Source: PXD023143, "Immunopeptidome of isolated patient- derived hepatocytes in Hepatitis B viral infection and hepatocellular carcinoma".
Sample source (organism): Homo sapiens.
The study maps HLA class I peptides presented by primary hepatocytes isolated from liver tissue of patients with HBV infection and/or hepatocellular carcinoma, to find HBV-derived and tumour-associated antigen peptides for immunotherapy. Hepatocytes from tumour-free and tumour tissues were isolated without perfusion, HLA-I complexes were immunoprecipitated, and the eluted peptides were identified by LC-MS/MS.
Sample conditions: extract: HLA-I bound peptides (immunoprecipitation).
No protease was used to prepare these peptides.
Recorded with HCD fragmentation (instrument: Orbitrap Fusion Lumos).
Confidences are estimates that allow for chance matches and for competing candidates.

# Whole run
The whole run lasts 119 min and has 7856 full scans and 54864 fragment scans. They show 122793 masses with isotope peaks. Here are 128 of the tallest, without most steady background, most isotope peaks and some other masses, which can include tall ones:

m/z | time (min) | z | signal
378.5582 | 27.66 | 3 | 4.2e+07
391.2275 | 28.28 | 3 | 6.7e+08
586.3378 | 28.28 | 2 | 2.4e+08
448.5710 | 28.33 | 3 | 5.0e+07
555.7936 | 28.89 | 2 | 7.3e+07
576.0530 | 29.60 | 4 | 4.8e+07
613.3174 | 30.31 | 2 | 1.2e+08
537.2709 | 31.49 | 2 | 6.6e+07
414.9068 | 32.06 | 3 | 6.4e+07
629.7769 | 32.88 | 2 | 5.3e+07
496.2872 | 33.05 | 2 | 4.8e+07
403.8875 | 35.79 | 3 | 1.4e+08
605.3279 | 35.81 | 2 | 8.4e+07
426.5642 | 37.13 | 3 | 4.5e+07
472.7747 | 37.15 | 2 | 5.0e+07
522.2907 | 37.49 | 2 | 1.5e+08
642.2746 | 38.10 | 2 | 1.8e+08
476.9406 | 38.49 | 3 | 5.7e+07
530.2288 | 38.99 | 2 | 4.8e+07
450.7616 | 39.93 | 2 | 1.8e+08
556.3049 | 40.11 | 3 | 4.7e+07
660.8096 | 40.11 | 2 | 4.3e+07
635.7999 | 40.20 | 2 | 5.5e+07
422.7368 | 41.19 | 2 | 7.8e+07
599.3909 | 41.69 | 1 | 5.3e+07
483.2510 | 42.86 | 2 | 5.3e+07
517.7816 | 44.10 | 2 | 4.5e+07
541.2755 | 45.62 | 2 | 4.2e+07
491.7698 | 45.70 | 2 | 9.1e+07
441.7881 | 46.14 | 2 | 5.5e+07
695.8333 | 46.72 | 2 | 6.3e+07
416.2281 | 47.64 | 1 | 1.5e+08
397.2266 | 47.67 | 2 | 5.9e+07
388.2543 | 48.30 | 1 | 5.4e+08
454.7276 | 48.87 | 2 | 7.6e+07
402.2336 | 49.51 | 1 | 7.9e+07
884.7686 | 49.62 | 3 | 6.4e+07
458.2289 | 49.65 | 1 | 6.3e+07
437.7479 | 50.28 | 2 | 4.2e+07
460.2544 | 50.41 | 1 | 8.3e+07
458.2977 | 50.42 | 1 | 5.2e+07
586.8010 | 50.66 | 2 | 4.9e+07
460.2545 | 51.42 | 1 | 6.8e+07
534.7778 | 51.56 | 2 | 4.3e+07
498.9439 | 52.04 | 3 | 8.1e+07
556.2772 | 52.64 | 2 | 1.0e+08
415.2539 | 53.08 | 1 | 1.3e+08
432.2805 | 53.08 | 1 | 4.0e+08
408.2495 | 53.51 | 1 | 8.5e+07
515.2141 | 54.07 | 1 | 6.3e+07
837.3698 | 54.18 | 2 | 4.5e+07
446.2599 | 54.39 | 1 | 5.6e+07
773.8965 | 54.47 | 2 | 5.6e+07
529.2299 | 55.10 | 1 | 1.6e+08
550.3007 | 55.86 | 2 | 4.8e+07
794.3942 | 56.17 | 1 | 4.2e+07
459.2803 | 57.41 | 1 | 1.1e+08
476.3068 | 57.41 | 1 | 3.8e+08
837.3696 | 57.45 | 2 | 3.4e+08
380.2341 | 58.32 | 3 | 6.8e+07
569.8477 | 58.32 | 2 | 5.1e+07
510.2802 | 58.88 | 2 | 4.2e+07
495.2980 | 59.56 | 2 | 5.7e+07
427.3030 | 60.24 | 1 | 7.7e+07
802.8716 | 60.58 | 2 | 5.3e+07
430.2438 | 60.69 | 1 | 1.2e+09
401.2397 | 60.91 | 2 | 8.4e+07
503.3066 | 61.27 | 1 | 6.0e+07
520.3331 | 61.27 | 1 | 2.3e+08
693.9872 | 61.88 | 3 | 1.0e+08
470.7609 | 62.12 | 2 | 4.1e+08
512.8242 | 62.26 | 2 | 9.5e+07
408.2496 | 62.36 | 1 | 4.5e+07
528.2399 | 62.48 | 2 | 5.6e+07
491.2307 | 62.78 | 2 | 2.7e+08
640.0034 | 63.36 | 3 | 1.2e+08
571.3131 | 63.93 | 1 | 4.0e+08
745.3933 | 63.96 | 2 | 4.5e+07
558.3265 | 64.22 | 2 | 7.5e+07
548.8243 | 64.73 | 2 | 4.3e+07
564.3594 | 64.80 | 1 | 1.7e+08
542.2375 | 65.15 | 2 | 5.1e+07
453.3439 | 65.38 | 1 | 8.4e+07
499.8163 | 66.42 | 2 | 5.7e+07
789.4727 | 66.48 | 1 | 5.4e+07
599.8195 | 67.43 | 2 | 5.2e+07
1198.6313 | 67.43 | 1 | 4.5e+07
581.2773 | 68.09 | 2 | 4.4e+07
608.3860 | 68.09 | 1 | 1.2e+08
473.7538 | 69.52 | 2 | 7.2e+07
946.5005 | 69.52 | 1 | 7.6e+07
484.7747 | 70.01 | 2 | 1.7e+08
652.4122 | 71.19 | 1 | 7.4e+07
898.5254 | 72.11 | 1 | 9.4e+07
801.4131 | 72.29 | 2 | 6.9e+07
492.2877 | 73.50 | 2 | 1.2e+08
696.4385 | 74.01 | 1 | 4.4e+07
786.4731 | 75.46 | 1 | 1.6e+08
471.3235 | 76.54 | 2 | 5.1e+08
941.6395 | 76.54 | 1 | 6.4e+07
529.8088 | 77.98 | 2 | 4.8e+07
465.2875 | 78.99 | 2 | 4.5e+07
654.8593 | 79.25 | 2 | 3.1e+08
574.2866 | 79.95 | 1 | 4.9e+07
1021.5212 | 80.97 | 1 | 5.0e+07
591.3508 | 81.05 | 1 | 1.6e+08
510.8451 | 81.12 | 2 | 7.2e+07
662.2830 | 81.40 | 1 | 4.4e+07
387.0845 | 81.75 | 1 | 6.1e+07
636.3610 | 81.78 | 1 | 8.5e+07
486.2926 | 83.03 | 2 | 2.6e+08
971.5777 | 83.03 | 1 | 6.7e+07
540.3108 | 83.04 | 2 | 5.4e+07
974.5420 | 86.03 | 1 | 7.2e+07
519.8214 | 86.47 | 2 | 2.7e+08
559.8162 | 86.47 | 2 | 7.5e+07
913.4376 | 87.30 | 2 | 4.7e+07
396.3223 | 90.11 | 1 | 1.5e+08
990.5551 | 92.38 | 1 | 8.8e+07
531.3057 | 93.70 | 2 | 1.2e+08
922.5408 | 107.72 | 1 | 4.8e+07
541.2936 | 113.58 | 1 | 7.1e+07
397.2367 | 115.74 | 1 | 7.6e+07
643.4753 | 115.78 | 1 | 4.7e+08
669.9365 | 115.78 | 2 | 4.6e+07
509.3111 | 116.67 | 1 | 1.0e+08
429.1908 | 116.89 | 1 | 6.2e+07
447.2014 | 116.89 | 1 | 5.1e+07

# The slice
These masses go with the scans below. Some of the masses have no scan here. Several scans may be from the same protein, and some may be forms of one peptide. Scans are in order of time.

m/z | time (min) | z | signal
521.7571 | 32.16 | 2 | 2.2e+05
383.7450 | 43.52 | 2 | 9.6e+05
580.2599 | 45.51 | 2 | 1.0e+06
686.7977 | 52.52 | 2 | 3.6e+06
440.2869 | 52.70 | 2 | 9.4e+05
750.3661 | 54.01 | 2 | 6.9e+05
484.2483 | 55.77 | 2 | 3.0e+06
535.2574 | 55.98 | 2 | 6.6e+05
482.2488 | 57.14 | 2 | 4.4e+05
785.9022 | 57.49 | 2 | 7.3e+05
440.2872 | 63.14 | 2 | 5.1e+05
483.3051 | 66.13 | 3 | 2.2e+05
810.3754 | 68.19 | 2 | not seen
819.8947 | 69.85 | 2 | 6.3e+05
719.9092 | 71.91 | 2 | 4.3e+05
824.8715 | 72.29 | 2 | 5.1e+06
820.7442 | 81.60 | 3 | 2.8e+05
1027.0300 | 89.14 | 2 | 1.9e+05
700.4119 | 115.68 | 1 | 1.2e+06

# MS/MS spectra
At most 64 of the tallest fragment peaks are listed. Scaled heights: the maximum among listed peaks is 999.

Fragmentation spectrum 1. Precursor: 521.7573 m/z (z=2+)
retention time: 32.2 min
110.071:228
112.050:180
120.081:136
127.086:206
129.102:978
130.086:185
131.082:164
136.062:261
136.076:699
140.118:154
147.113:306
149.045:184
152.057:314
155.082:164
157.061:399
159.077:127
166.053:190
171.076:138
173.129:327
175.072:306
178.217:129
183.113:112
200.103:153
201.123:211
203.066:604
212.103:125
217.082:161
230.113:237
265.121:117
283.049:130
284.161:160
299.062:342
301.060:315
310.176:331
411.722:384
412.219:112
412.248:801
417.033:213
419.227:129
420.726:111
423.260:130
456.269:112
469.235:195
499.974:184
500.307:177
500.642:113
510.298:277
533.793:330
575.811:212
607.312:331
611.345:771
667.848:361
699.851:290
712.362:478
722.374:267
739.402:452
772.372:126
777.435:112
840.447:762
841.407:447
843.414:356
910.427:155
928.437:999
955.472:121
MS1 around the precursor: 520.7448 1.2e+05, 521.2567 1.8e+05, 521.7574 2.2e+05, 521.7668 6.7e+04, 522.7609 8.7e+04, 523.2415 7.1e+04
Explained peaks: 147.113 -> y1, 310.176 -> y2, 423.260 -> y3, 510.298 -> y4, 611.345 -> y5, 739.402 -> y6, 840.447 -> y7, 420.726 -> y7(2+), 955.472 -> y8, 203.066 -> b2, 129.102 -> y1-H2O, 130.086 -> y1-NH3, 722.374 -> y6-NH3, 411.722 -> y7-H2O(2+), 469.235 -> y8-H2O(2+), 175.072 -> a2, 136.076 -> imm Y
Potential peptides:
1) SDTQTSLYK, 0.99
Source protein: Hydroxymethylglutaryl-CoA synthase, mitochondrial (HMGCS2, P54868)

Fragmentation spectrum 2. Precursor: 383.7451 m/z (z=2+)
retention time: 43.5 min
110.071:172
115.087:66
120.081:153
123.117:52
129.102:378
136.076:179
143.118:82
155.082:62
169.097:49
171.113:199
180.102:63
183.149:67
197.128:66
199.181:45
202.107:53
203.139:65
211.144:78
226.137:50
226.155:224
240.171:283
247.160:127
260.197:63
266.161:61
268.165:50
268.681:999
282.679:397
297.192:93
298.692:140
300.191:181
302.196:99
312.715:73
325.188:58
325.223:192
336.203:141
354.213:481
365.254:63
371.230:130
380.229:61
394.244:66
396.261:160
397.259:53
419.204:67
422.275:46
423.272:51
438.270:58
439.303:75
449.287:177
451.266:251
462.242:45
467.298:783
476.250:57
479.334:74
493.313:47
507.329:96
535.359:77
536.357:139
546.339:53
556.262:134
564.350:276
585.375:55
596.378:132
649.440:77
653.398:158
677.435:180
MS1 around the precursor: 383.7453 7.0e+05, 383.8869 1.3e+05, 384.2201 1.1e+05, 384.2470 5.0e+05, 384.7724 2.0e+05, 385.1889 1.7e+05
Explained peaks: 203.139 -> y2, 300.191 -> y3, 371.230 -> y4, 596.378 -> y6, 298.692 -> y6(2+), 653.398 -> y7, 171.113 -> b2, 268.165 -> b3, 396.261 -> b4, 467.298 -> b5, 564.350 -> b6, 282.679 -> b6(2+), 677.435 -> b7, 449.287 -> b5-H2O, 546.339 -> b6-H2O, 143.118 -> a2, 240.171 -> a3, 439.303 -> a5, 536.357 -> a6, 649.440 -> a7, 297.192 -> internal-PKA, 354.213 -> internal-GPKA, 394.244 -> internal-PKAP, 507.329 -> internal-PKAPL
Potential peptides:
1) IGPKAPLA, 0.95
Source protein: Hydroxymethylglutaryl-CoA synthase, mitochondrial (HMGCS2, P54868)

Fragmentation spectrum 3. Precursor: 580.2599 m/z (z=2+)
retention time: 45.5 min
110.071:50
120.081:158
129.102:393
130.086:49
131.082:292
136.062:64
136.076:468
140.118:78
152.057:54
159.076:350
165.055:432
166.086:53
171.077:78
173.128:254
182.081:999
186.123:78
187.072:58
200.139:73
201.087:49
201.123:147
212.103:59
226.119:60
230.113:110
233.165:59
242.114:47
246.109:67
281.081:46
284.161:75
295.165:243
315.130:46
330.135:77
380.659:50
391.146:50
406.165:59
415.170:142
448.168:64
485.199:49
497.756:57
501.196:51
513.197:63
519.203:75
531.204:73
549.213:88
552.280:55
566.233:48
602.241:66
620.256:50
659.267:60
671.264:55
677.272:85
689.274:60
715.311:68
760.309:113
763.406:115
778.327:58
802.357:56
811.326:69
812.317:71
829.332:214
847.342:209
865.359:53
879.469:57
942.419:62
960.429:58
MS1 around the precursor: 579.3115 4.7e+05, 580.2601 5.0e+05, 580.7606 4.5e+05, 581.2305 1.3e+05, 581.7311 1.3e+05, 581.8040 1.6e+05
Explained peaks: 182.081 -> y1, 295.165 -> y2, 159.076 -> b2, 246.109 -> b3, 448.168 -> b5, 549.213 -> b6, 677.272 -> b7, 778.327 -> b8, 865.359 -> b9, 315.130 -> b4-H2O, 531.204 -> b6-H2O, 659.267 -> b7-H2O, 760.309 -> b8-H2O, 847.342 -> b9-H2O, 960.429 -> b10-H2O, 131.082 -> a2, 173.128 -> internal-SL-CO, 201.123 -> internal-SL, 212.103 -> internal-TQ-H2O, 230.113 -> internal-TQ, 391.146 -> internal-SSDT, 136.076 -> imm Y
Potential peptides:
1) SASSDTQTSLY, 0.99
Source protein: Hydroxymethylglutaryl-CoA synthase, mitochondrial (HMGCS2, P54868)

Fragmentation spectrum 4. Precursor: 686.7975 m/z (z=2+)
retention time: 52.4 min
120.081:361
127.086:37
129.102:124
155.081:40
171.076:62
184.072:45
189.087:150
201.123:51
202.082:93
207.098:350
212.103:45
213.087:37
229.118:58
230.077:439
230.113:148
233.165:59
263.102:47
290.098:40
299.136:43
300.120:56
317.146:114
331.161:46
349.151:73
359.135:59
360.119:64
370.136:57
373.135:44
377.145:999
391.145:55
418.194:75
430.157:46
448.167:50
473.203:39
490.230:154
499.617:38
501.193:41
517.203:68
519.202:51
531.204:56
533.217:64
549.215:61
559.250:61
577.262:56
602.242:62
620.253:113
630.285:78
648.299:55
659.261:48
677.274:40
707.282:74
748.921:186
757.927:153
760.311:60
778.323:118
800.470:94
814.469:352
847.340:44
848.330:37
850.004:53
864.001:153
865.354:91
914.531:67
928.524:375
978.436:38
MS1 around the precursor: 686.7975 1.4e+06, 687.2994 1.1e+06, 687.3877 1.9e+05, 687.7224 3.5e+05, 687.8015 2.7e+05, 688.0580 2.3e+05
Explained peaks: 207.098 -> y2, 230.077 -> b2, 377.145 -> b3, 490.230 -> b4, 577.262 -> b5, 648.299 -> b6, 189.087 -> y2-H2O, 317.146 -> y3-H2O, 418.194 -> y4-H2O, 533.217 -> y5-H2O, 620.253 -> y6-H2O, 707.282 -> y7-H2O, 778.323 -> y8-H2O, 865.354 -> y9-H2O, 978.436 -> y10-H2O, 359.135 -> b3-H2O, 360.119 -> b3-NH3, 473.203 -> b4-NH3, 559.250 -> b5-H2O, 630.285 -> b6-H2O, 202.082 -> a2, 349.151 -> a3, 201.123 -> internal-LS, 212.103 -> internal-TQ-H2O, 230.113 -> internal-TQ, 263.102 -> internal-DF, 290.098 -> internal-SSD, 331.161 -> internal-TQT, 391.145 -> internal-SSDT, 120.081 -> imm F
Potential peptides:
1) NDFLSASSDTQTS, 0.99
Source protein: Hydroxymethylglutaryl-CoA synthase, mitochondrial (HMGCS2, P54868)

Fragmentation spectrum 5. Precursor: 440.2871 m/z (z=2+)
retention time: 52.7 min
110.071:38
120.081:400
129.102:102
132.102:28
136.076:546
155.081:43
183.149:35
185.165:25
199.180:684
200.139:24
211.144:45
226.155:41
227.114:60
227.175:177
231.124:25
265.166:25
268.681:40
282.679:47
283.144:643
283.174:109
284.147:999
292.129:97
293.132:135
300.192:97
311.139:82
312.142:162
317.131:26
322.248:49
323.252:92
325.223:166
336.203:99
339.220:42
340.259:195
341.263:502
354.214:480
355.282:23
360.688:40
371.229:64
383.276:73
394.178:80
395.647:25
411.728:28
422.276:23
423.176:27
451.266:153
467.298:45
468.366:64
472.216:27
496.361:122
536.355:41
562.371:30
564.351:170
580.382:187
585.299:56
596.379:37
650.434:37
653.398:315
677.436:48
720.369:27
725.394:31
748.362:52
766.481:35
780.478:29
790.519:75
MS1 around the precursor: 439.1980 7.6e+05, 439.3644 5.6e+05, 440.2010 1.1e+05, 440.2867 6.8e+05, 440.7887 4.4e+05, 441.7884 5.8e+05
Against scan 2, the neutral mass is about 113.08 Da heavier. Recurring here: scan 2's y3, y4, y6 and y7. Shifted by that mass, divided by the ion's charge: that scan's b5 to 580.382 (b6 here), b6 to 677.436 (b7 here), b6(2+) to 339.220 (b7(2+) here), b7 to 790.519 (b8 here).
Explained peaks: 300.192 -> y3, 371.229 -> y4, 596.379 -> y6, 653.398 -> y7, 766.481 -> y8, 227.175 -> b2, 580.382 -> b6, 677.436 -> b7, 339.220 -> b7(2+), 790.519 -> b8, 562.371 -> b6-H2O, 199.180 -> a2, 283.174 -> internal-GPK, 354.214 -> internal-GPKA
Potential peptides:
1) LIGPKAPLA, 0.99
Source protein: Hydroxymethylglutaryl-CoA synthase, mitochondrial (HMGCS2, P54868)
Looks chimeric with: RLLLPGELAKHA/3 at m/z 439.94, with 227.114 -> y2, 383.276 -> b3, 496.361 -> b4, 650.434 -> b6, 725.394 -> y7

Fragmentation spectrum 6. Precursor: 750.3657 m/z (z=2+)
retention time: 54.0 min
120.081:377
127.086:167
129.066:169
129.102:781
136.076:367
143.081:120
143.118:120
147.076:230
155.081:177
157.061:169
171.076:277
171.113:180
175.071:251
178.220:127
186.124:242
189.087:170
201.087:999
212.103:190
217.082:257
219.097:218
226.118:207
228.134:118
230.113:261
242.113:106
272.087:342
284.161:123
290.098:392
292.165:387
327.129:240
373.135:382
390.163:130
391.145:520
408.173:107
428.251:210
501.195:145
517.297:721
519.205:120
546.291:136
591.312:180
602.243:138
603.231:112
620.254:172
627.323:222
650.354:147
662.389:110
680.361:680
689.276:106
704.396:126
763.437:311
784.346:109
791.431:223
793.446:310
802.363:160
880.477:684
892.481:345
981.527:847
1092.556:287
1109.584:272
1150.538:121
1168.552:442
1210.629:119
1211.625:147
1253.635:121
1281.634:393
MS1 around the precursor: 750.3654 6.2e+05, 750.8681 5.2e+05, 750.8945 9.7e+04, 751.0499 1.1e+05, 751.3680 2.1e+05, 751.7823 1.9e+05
Explained peaks: 219.097 -> y2, 517.297 -> y5, 680.361 -> y6, 793.446 -> y7, 880.477 -> y8, 981.527 -> y9, 1109.584 -> y10, 1210.629 -> y11, 175.071 -> b2, 290.098 -> b3, 391.145 -> b4, 519.205 -> b5, 620.254 -> b6, 1168.552 -> b11, 1281.634 -> b12, 201.087 -> y2-H2O, 1092.556 -> y10-NH3, 546.291 -> y10-H2O(2+), 157.061 -> b2-H2O, 272.087 -> b3-H2O, 373.135 -> b4-H2O, 501.195 -> b5-H2O, 602.243 -> b6-H2O, 603.231 -> b6-NH3, 689.276 -> b7-H2O, 802.363 -> b8-H2O, 1150.538 -> b11-H2O, 147.076 -> a2, 1253.635 -> a12, 143.118 -> internal-GL-CO, 171.076 -> internal-TS-H2O, 171.113 -> internal-GL, 186.124 -> internal-KG, 189.087 -> internal-TS, 212.103 -> internal-TQ-H2O, 217.082 -> internal-DT, 230.113 -> internal-TQ, 292.165 -> internal-YK, 428.251 -> internal-KGLE, 136.076 -> imm Y, 1211.625 -> y11 M+1
Potential peptides:
1) SSDTQTSLYKGLEA, 0.99
Source protein: Hydroxymethylglutaryl-CoA synthase, mitochondrial (HMGCS2, P54868)

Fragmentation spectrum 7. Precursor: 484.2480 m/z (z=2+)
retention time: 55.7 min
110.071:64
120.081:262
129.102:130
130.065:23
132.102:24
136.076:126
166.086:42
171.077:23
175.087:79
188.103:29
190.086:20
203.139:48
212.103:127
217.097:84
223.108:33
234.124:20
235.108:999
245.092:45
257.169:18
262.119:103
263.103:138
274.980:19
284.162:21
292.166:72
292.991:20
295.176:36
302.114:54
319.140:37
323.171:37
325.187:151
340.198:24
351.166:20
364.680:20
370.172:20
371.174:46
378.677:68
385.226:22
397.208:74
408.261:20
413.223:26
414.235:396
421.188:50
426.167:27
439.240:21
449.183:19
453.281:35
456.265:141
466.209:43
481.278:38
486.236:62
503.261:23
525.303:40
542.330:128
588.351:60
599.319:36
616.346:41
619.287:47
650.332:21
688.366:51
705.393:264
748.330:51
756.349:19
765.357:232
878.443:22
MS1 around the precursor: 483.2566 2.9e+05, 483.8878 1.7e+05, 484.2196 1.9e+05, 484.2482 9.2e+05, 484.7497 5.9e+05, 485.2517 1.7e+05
Explained peaks: 203.139 -> y2, 414.235 -> y4, 542.330 -> y5, 705.393 -> y6, 263.103 -> b2, 426.167 -> b3, 765.357 -> b6, 878.443 -> b7, 397.208 -> y4-NH3, 525.303 -> y5-NH3, 688.366 -> y6-NH3, 245.092 -> b2-H2O, 748.330 -> b6-NH3, 235.108 -> a2, 212.103 -> internal-PN, 292.166 -> internal-YK, 325.187 -> internal-PNL, 340.198 -> internal-KPN, 453.281 -> internal-KPNL, 503.261 -> internal-YKPN, 120.081 -> imm F, 136.076 -> imm Y
Potential peptides:
1) DFYKPNLA, 0.99
Source protein: Hydroxymethylglutaryl-CoA synthase, mitochondrial (HMGCS2, P54868)

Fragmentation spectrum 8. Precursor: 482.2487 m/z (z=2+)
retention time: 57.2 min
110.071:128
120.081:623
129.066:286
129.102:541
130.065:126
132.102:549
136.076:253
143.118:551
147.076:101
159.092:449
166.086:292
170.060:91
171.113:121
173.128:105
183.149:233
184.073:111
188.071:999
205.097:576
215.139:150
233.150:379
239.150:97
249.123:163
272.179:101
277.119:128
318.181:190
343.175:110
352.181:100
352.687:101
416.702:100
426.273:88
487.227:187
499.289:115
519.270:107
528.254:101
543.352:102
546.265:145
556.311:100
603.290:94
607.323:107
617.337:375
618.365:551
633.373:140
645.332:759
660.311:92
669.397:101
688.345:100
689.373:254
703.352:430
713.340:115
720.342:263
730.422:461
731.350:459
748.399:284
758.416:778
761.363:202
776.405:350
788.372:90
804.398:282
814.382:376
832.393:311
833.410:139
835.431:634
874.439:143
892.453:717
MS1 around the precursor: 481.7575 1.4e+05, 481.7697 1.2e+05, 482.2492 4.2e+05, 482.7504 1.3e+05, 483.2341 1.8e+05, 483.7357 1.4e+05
Explained peaks: 132.102 -> y1, 233.150 -> y2, 633.373 -> y5, 748.399 -> y6, 835.431 -> y7, 892.453 -> y8, 129.066 -> b2, 487.227 -> b5, 731.350 -> b7, 832.393 -> b8, 416.702 -> b8(2+), 215.139 -> y2-H2O, 874.439 -> y8-H2O, 713.340 -> b7-H2O, 814.382 -> b8-H2O, 703.352 -> a7, 804.398 -> a8, 120.081 -> imm F
Potential peptides:
1) AGSDRPFTL, 0.99
Source protein: Hydroxymethylglutaryl-CoA synthase, mitochondrial (HMGCS2, P54868)

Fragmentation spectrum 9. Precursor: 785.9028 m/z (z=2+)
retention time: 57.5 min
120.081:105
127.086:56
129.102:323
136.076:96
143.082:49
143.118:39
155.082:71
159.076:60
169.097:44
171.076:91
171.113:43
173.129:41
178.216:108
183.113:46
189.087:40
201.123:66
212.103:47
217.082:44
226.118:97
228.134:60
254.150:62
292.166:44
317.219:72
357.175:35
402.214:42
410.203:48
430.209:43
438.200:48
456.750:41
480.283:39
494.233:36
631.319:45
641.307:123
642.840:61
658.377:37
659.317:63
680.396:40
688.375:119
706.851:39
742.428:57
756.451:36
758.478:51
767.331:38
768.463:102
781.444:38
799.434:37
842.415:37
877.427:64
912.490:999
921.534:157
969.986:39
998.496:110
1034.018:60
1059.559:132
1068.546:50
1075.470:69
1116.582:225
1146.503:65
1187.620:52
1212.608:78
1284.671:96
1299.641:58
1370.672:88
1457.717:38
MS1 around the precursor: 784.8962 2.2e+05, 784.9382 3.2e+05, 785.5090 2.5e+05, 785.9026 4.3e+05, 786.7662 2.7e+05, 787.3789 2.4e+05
Explained peaks: 317.219 -> y3, 480.283 -> y4, 680.396 -> y6, 781.444 -> y7, 1212.608 -> y11, 1299.641 -> y12, 1370.672 -> y13, 1457.717 -> y14, 201.123 -> b2, 171.113 -> y2-H2O, 183.113 -> b2-H2O, 254.150 -> b3-H2O, 173.129 -> a2, 136.076 -> imm Y
Potential peptides:
1) LSASSDTQTSLYKGL, 0.90
Source protein: Hydroxymethylglutaryl-CoA synthase, mitochondrial (HMGCS2, P54868)

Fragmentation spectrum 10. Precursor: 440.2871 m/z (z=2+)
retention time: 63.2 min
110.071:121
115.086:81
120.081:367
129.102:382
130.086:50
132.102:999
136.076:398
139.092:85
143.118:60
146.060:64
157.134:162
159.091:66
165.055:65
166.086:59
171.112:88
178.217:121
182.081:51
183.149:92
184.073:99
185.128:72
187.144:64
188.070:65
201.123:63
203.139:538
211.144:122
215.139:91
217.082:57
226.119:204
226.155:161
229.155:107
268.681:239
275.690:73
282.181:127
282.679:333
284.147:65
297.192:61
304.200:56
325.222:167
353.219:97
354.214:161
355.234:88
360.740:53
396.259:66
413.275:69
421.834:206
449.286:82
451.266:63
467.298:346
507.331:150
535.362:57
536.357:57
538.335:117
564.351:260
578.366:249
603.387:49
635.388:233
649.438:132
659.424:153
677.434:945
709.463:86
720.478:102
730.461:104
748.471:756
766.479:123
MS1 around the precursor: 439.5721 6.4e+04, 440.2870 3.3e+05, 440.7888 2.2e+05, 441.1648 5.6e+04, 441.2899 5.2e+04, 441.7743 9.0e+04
Relative to scan 2, the neutral mass is about 113.08 Da heavier. The peaks in common include that scan's b2, b4, b5, b6, b6(2+) and b7. Shifted by that mass, divided by the ion's charge: that scan's y3 to 413.275 (y4 here), y6 to 709.463 (y7 here), y6(2+) to 355.234 (y7(2+) here), y7 to 766.479 (y8 here).
Explained peaks: 132.102 -> y1, 203.139 -> y2, 413.275 -> y4, 709.463 -> y7, 355.234 -> y7(2+), 766.479 -> y8, 171.112 -> b2, 396.259 -> b4, 467.298 -> b5, 564.351 -> b6, 282.679 -> b6(2+), 677.434 -> b7, 748.471 -> b8, 185.128 -> y2-H2O, 449.286 -> b5-H2O, 659.424 -> b7-H2O, 730.461 -> b8-H2O, 143.118 -> a2, 536.357 -> a6, 649.438 -> a7, 720.478 -> a8, 183.149 -> internal-PL-CO, 211.144 -> internal-PL, 226.155 -> internal-PK, 282.181 -> internal-APL, 297.192 -> internal-PKA, 353.219 -> internal-APLA, 354.214 -> internal-GPKA, 507.331 -> internal-PKAPL, 578.366 -> internal-PKAPLA
Potential peptides:
1) IGPKAPLAL, 0.99
Source protein: Hydroxymethylglutaryl-CoA synthase, mitochondrial (HMGCS2, P54868)

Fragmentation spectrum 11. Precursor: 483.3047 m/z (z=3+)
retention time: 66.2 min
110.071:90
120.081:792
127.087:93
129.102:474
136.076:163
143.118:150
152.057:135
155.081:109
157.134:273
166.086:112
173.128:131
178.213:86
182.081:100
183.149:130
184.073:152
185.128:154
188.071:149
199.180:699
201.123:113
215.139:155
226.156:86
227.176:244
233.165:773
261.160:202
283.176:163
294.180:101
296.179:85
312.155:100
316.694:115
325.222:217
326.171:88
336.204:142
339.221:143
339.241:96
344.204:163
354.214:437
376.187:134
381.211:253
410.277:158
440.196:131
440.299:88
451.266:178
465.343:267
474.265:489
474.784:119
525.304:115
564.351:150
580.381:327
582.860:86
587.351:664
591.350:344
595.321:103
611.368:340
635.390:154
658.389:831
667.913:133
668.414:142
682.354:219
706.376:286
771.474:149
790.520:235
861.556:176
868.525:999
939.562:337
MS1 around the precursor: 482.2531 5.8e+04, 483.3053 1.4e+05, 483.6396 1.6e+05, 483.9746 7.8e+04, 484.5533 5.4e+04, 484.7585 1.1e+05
Relative to scan 5, the neutral mass is about 568.33 Da heavier. Shared peaks include that scan's b2, b6, b7(2+) and b8. Moved by the same mass: that scan's y3 to 868.525 (y8 here), y4 to 939.562 (y9 here).
Explained peaks: 474.265 -> y4, 587.351 -> y5, 294.180 -> y5(2+), 658.389 -> y6, 771.474 -> y7, 868.525 -> y8, 939.562 -> y9, 582.860 -> y11(2+), 611.368 -> y12(2+), 667.913 -> y13(2+), 227.176 -> b2, 580.381 -> b6, 339.221 -> b7(2+), 790.520 -> b8, 861.556 -> b9, 199.180 -> a2, 283.176 -> internal-GPK, 354.214 -> internal-GPKA, 410.277 -> internal-KAPL, 668.414 -> y13(2+) M+1
Potential peptides:
1) LIGPKAPLALERGL, 0.99
Source protein: Hydroxymethylglutaryl-CoA synthase, mitochondrial (HMGCS2, P54868)

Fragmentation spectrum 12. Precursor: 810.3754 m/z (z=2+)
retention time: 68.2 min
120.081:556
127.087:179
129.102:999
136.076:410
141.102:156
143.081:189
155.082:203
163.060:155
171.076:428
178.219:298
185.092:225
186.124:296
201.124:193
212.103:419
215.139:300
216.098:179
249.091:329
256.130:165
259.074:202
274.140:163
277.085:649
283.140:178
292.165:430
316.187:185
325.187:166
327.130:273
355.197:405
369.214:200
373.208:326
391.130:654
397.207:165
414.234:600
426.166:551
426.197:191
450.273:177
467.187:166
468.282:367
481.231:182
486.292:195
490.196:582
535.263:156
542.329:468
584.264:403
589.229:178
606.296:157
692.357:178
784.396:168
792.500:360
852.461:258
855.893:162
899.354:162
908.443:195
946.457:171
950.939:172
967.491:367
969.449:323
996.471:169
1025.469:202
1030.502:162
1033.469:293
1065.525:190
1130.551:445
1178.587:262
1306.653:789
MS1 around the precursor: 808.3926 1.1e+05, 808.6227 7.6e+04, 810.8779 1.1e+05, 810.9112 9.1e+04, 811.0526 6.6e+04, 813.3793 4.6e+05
Explained peaks: 414.234 -> y4, 542.329 -> y5, 852.461 -> y7, 967.491 -> y8, 1130.551 -> y9, 277.085 -> b2, 391.130 -> b3, 490.196 -> b4, 397.207 -> y4-NH3, 259.074 -> b2-H2O, 327.130 -> b3-CH4SO, 426.197 -> b4-CH4SO, 249.091 -> a2, 325.187 -> internal-PNL, 426.166 -> internal-YDF, 589.229 -> internal-YDFY, 120.081 -> imm F, 136.076 -> imm Y
Potential peptides:
1) M(ox)ENVYDFYKPNLA, 0.99
Source protein: Hydroxymethylglutaryl-CoA synthase, mitochondrial (HMGCS2, P54868)

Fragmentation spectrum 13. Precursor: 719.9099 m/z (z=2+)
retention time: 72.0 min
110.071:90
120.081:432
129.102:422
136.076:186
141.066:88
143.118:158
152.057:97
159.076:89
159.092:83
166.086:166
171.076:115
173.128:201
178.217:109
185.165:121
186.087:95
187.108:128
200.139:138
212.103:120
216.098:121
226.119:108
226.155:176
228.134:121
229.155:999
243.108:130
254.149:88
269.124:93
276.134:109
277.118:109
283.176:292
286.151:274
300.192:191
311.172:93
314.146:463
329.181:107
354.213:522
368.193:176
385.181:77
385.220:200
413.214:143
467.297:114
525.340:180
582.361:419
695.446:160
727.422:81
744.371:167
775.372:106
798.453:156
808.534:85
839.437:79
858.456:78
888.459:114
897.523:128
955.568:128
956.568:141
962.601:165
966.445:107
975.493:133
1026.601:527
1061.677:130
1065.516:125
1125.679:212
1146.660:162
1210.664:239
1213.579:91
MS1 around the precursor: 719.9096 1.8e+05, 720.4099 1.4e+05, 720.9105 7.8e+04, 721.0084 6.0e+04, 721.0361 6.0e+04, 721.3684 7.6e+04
Explained peaks: 229.155 -> y2, 300.192 -> y3, 525.340 -> y5, 582.361 -> y6, 695.446 -> y7, 808.534 -> y8, 955.568 -> y9, 1026.601 -> y10, 1125.679 -> y11, 186.087 -> b3, 243.108 -> b4, 314.146 -> b5, 413.214 -> b6, 744.371 -> b9, 1210.664 -> b14, 962.601 -> y10-CH4SO, 1061.677 -> y11-CH4SO, 839.437 -> b10-H2O, 1146.660 -> b14-CH4SO, 286.151 -> a5, 385.220 -> a6, 228.134 -> internal-GAV, 283.176 -> internal-GPK, 354.213 -> internal-GPKA, 956.568 -> y9 M+1
Potential peptides:
1) GGAGAVAM(ox)LIGPKAPL, 0.99
Source protein: Hydroxymethylglutaryl-CoA synthase, mitochondrial (HMGCS2, P54868)

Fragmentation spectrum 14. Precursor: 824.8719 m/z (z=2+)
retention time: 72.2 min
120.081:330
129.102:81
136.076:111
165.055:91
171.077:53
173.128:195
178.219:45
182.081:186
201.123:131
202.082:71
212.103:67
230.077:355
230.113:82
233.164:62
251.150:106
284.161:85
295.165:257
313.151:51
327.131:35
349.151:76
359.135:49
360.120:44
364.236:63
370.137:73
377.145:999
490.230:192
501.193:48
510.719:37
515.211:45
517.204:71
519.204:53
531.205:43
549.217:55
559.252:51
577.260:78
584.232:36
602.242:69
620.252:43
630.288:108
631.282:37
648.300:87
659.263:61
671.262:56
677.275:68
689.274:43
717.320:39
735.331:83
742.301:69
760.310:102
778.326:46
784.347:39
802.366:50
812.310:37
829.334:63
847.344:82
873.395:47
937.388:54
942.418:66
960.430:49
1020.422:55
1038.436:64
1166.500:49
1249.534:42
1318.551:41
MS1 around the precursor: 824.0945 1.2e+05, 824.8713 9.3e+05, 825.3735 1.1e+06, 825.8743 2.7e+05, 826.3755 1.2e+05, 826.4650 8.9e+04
Against scan 4, the neutral mass is about 276.15 Da heavier. The peaks in common include that scan's b2, b3, b4, b5 and b6.
Explained peaks: 182.081 -> y1, 295.165 -> y2, 230.077 -> b2, 377.145 -> b3, 490.230 -> b4, 577.260 -> b5, 648.300 -> b6, 735.331 -> b7, 937.388 -> b9, 1038.436 -> b10, 1166.500 -> b11, 359.135 -> b3-H2O, 360.120 -> b3-NH3, 559.252 -> b5-H2O, 630.288 -> b6-H2O, 717.320 -> b7-H2O, 1020.422 -> b10-H2O, 1249.534 -> b12-H2O, 202.082 -> a2, 349.151 -> a3, 173.128 -> internal-LS-CO, 201.123 -> internal-LS, 212.103 -> internal-TQ-H2O, 230.113 -> internal-TQ, 120.081 -> imm F, 136.076 -> imm Y
Potential peptides:
1) NDFLSASSDTQTSLY, 0.99
Source protein: Hydroxymethylglutaryl-CoA synthase, mitochondrial (HMGCS2, P54868)

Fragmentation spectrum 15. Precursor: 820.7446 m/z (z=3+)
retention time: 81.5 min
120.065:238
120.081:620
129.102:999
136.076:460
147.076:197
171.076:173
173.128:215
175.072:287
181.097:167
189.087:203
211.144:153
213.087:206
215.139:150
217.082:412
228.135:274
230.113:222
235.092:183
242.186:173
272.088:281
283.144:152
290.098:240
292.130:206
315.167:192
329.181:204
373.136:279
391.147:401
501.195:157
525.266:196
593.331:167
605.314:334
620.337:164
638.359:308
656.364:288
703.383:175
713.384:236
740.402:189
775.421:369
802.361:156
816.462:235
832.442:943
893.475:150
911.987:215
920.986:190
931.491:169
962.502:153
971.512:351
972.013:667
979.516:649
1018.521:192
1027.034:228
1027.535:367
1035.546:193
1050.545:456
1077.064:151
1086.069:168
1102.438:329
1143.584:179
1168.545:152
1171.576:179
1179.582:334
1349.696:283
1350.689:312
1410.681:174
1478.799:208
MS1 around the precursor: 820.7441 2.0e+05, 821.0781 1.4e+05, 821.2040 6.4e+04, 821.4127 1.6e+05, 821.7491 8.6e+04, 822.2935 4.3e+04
Against scan 6, this peptide measures about 960.50 Da heavier. Recurring here: scan 6's b2, b3, b4 and b11. Shifted by that mass: that scan's y2 to 1179.582 (y11 here).
Explained peaks: 120.065 -> y1, 235.092 -> y2, 605.314 -> y5, 775.421 -> y7, 832.442 -> y8, 979.516 -> y9, 1050.545 -> y10, 1179.582 -> y11, 1349.696 -> y13, 920.986 -> y17(2+), 971.512 -> y18(2+), 1035.546 -> y19(2+), 1086.069 -> y20(2+), 1143.584 -> y21(2+), 175.072 -> b2, 290.098 -> b3, 391.147 -> b4, 1168.545 -> b11, 1410.681 -> b13, 217.082 -> y2-H2O, 911.987 -> y17-H2O(2+), 1027.034 -> y19-NH3(2+), 1077.064 -> y20-H2O(2+), 272.088 -> b3-H2O, 373.136 -> b4-H2O, 501.195 -> b5-H2O, 802.361 -> b8-H2O, 147.076 -> a2, 171.076 -> internal-TS-H2O, 189.087 -> internal-TS, 228.135 -> internal-GGL, 230.113 -> internal-TQ, 242.186 -> internal-LK, 120.081 -> imm F, 136.076 -> imm Y, 972.013 -> y18(2+) M+1, 1027.535 -> y19-NH3(2+) M+1, 1350.689 -> y13 M+1
Potential peptides:
1) SSDTQTSLYKGLEAFGGLKLEDT, 0.99
Source protein: Hydroxymethylglutaryl-CoA synthase, mitochondrial (HMGCS2, P54868)

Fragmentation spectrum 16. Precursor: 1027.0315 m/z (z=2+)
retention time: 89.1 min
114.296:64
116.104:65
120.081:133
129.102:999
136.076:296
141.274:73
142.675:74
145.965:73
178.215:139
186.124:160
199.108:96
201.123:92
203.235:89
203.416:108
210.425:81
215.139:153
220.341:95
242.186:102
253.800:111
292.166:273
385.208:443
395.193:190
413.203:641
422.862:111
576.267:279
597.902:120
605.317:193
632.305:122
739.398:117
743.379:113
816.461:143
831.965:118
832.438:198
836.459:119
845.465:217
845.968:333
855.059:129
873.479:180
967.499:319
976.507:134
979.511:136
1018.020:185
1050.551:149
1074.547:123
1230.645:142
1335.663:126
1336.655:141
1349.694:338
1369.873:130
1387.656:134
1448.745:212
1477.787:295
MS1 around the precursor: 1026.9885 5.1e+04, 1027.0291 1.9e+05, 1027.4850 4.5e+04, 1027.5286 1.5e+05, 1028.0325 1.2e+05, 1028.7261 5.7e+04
Relative to scan 15, the neutral mass is about 407.16 Da lighter. Recurring here: scan 15's y5, y8, y9, y10 and y13.
Explained peaks: 605.317 -> y5, 832.438 -> y8, 979.511 -> y9, 1050.551 -> y10, 1349.694 -> y13, 1477.787 -> y14, 739.398 -> y14(2+), 413.203 -> b4, 576.267 -> b5, 1074.547 -> b10, 1335.663 -> b13, 1448.745 -> b14, 845.465 -> b16(2+), 967.499 -> b18(2+), 395.193 -> b4-H2O, 743.379 -> b7-H2O, 836.459 -> b16-H2O(2+), 385.208 -> a4, 1018.020 -> precursor-H2O(2+), 186.124 -> internal-KG, 201.123 -> internal-SL, 242.186 -> internal-LK, 292.166 -> internal-YK, 120.081 -> imm F, 136.076 -> imm Y, 845.968 -> b16(2+) M+1, 1336.655 -> b13 M+1
Potential peptides:
1) (pyro)-QTSLYKGLEAFGGLKLEDT, 0.99
Source protein: Hydroxymethylglutaryl-CoA synthase, mitochondrial (HMGCS2, P54868)

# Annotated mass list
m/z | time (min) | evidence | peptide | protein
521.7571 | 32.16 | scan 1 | SDTQTSLYK | HMGCS2
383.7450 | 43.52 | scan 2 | IGPKAPLA | HMGCS2
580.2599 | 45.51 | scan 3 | SASSDTQTSLY | HMGCS2
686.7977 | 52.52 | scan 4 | NDFLSASSDTQTS | HMGCS2
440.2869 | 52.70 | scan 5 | LIGPKAPLA | HMGCS2
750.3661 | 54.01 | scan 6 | SSDTQTSLYKGLEA | HMGCS2
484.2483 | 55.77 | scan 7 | DFYKPNLA | HMGCS2
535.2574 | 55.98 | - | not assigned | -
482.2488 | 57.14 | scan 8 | AGSDRPFTL | HMGCS2
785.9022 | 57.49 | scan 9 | LSASSDTQTSLYKGL | HMGCS2
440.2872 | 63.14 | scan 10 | IGPKAPLAL | HMGCS2
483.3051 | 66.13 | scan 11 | LIGPKAPLALERGL | HMGCS2
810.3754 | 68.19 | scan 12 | M(ox)ENVYDFYKPNLA | HMGCS2
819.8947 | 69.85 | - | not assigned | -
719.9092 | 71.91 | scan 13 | GGAGAVAM(ox)LIGPKAPL | HMGCS2
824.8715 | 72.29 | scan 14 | NDFLSASSDTQTSLY | HMGCS2
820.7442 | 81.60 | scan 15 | SSDTQTSLYKGLEAFGGLKLEDT | HMGCS2
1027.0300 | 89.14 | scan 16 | (pyro)-QTSLYKGLEAFGGLKLEDT | HMGCS2
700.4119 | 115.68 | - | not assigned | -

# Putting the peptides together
- Scans 1, 2, 3, 4, 5, 6, 7, 8, 9, 10, 11, 12, 13, 14, 15 and 16: 16 peptides of Hydroxymethylglutaryl-CoA synthase, mitochondrial (HMGCS2, P54868). These scans cover residues 209-230, 235-247, 284-292 and 318-346 of its 508 residues.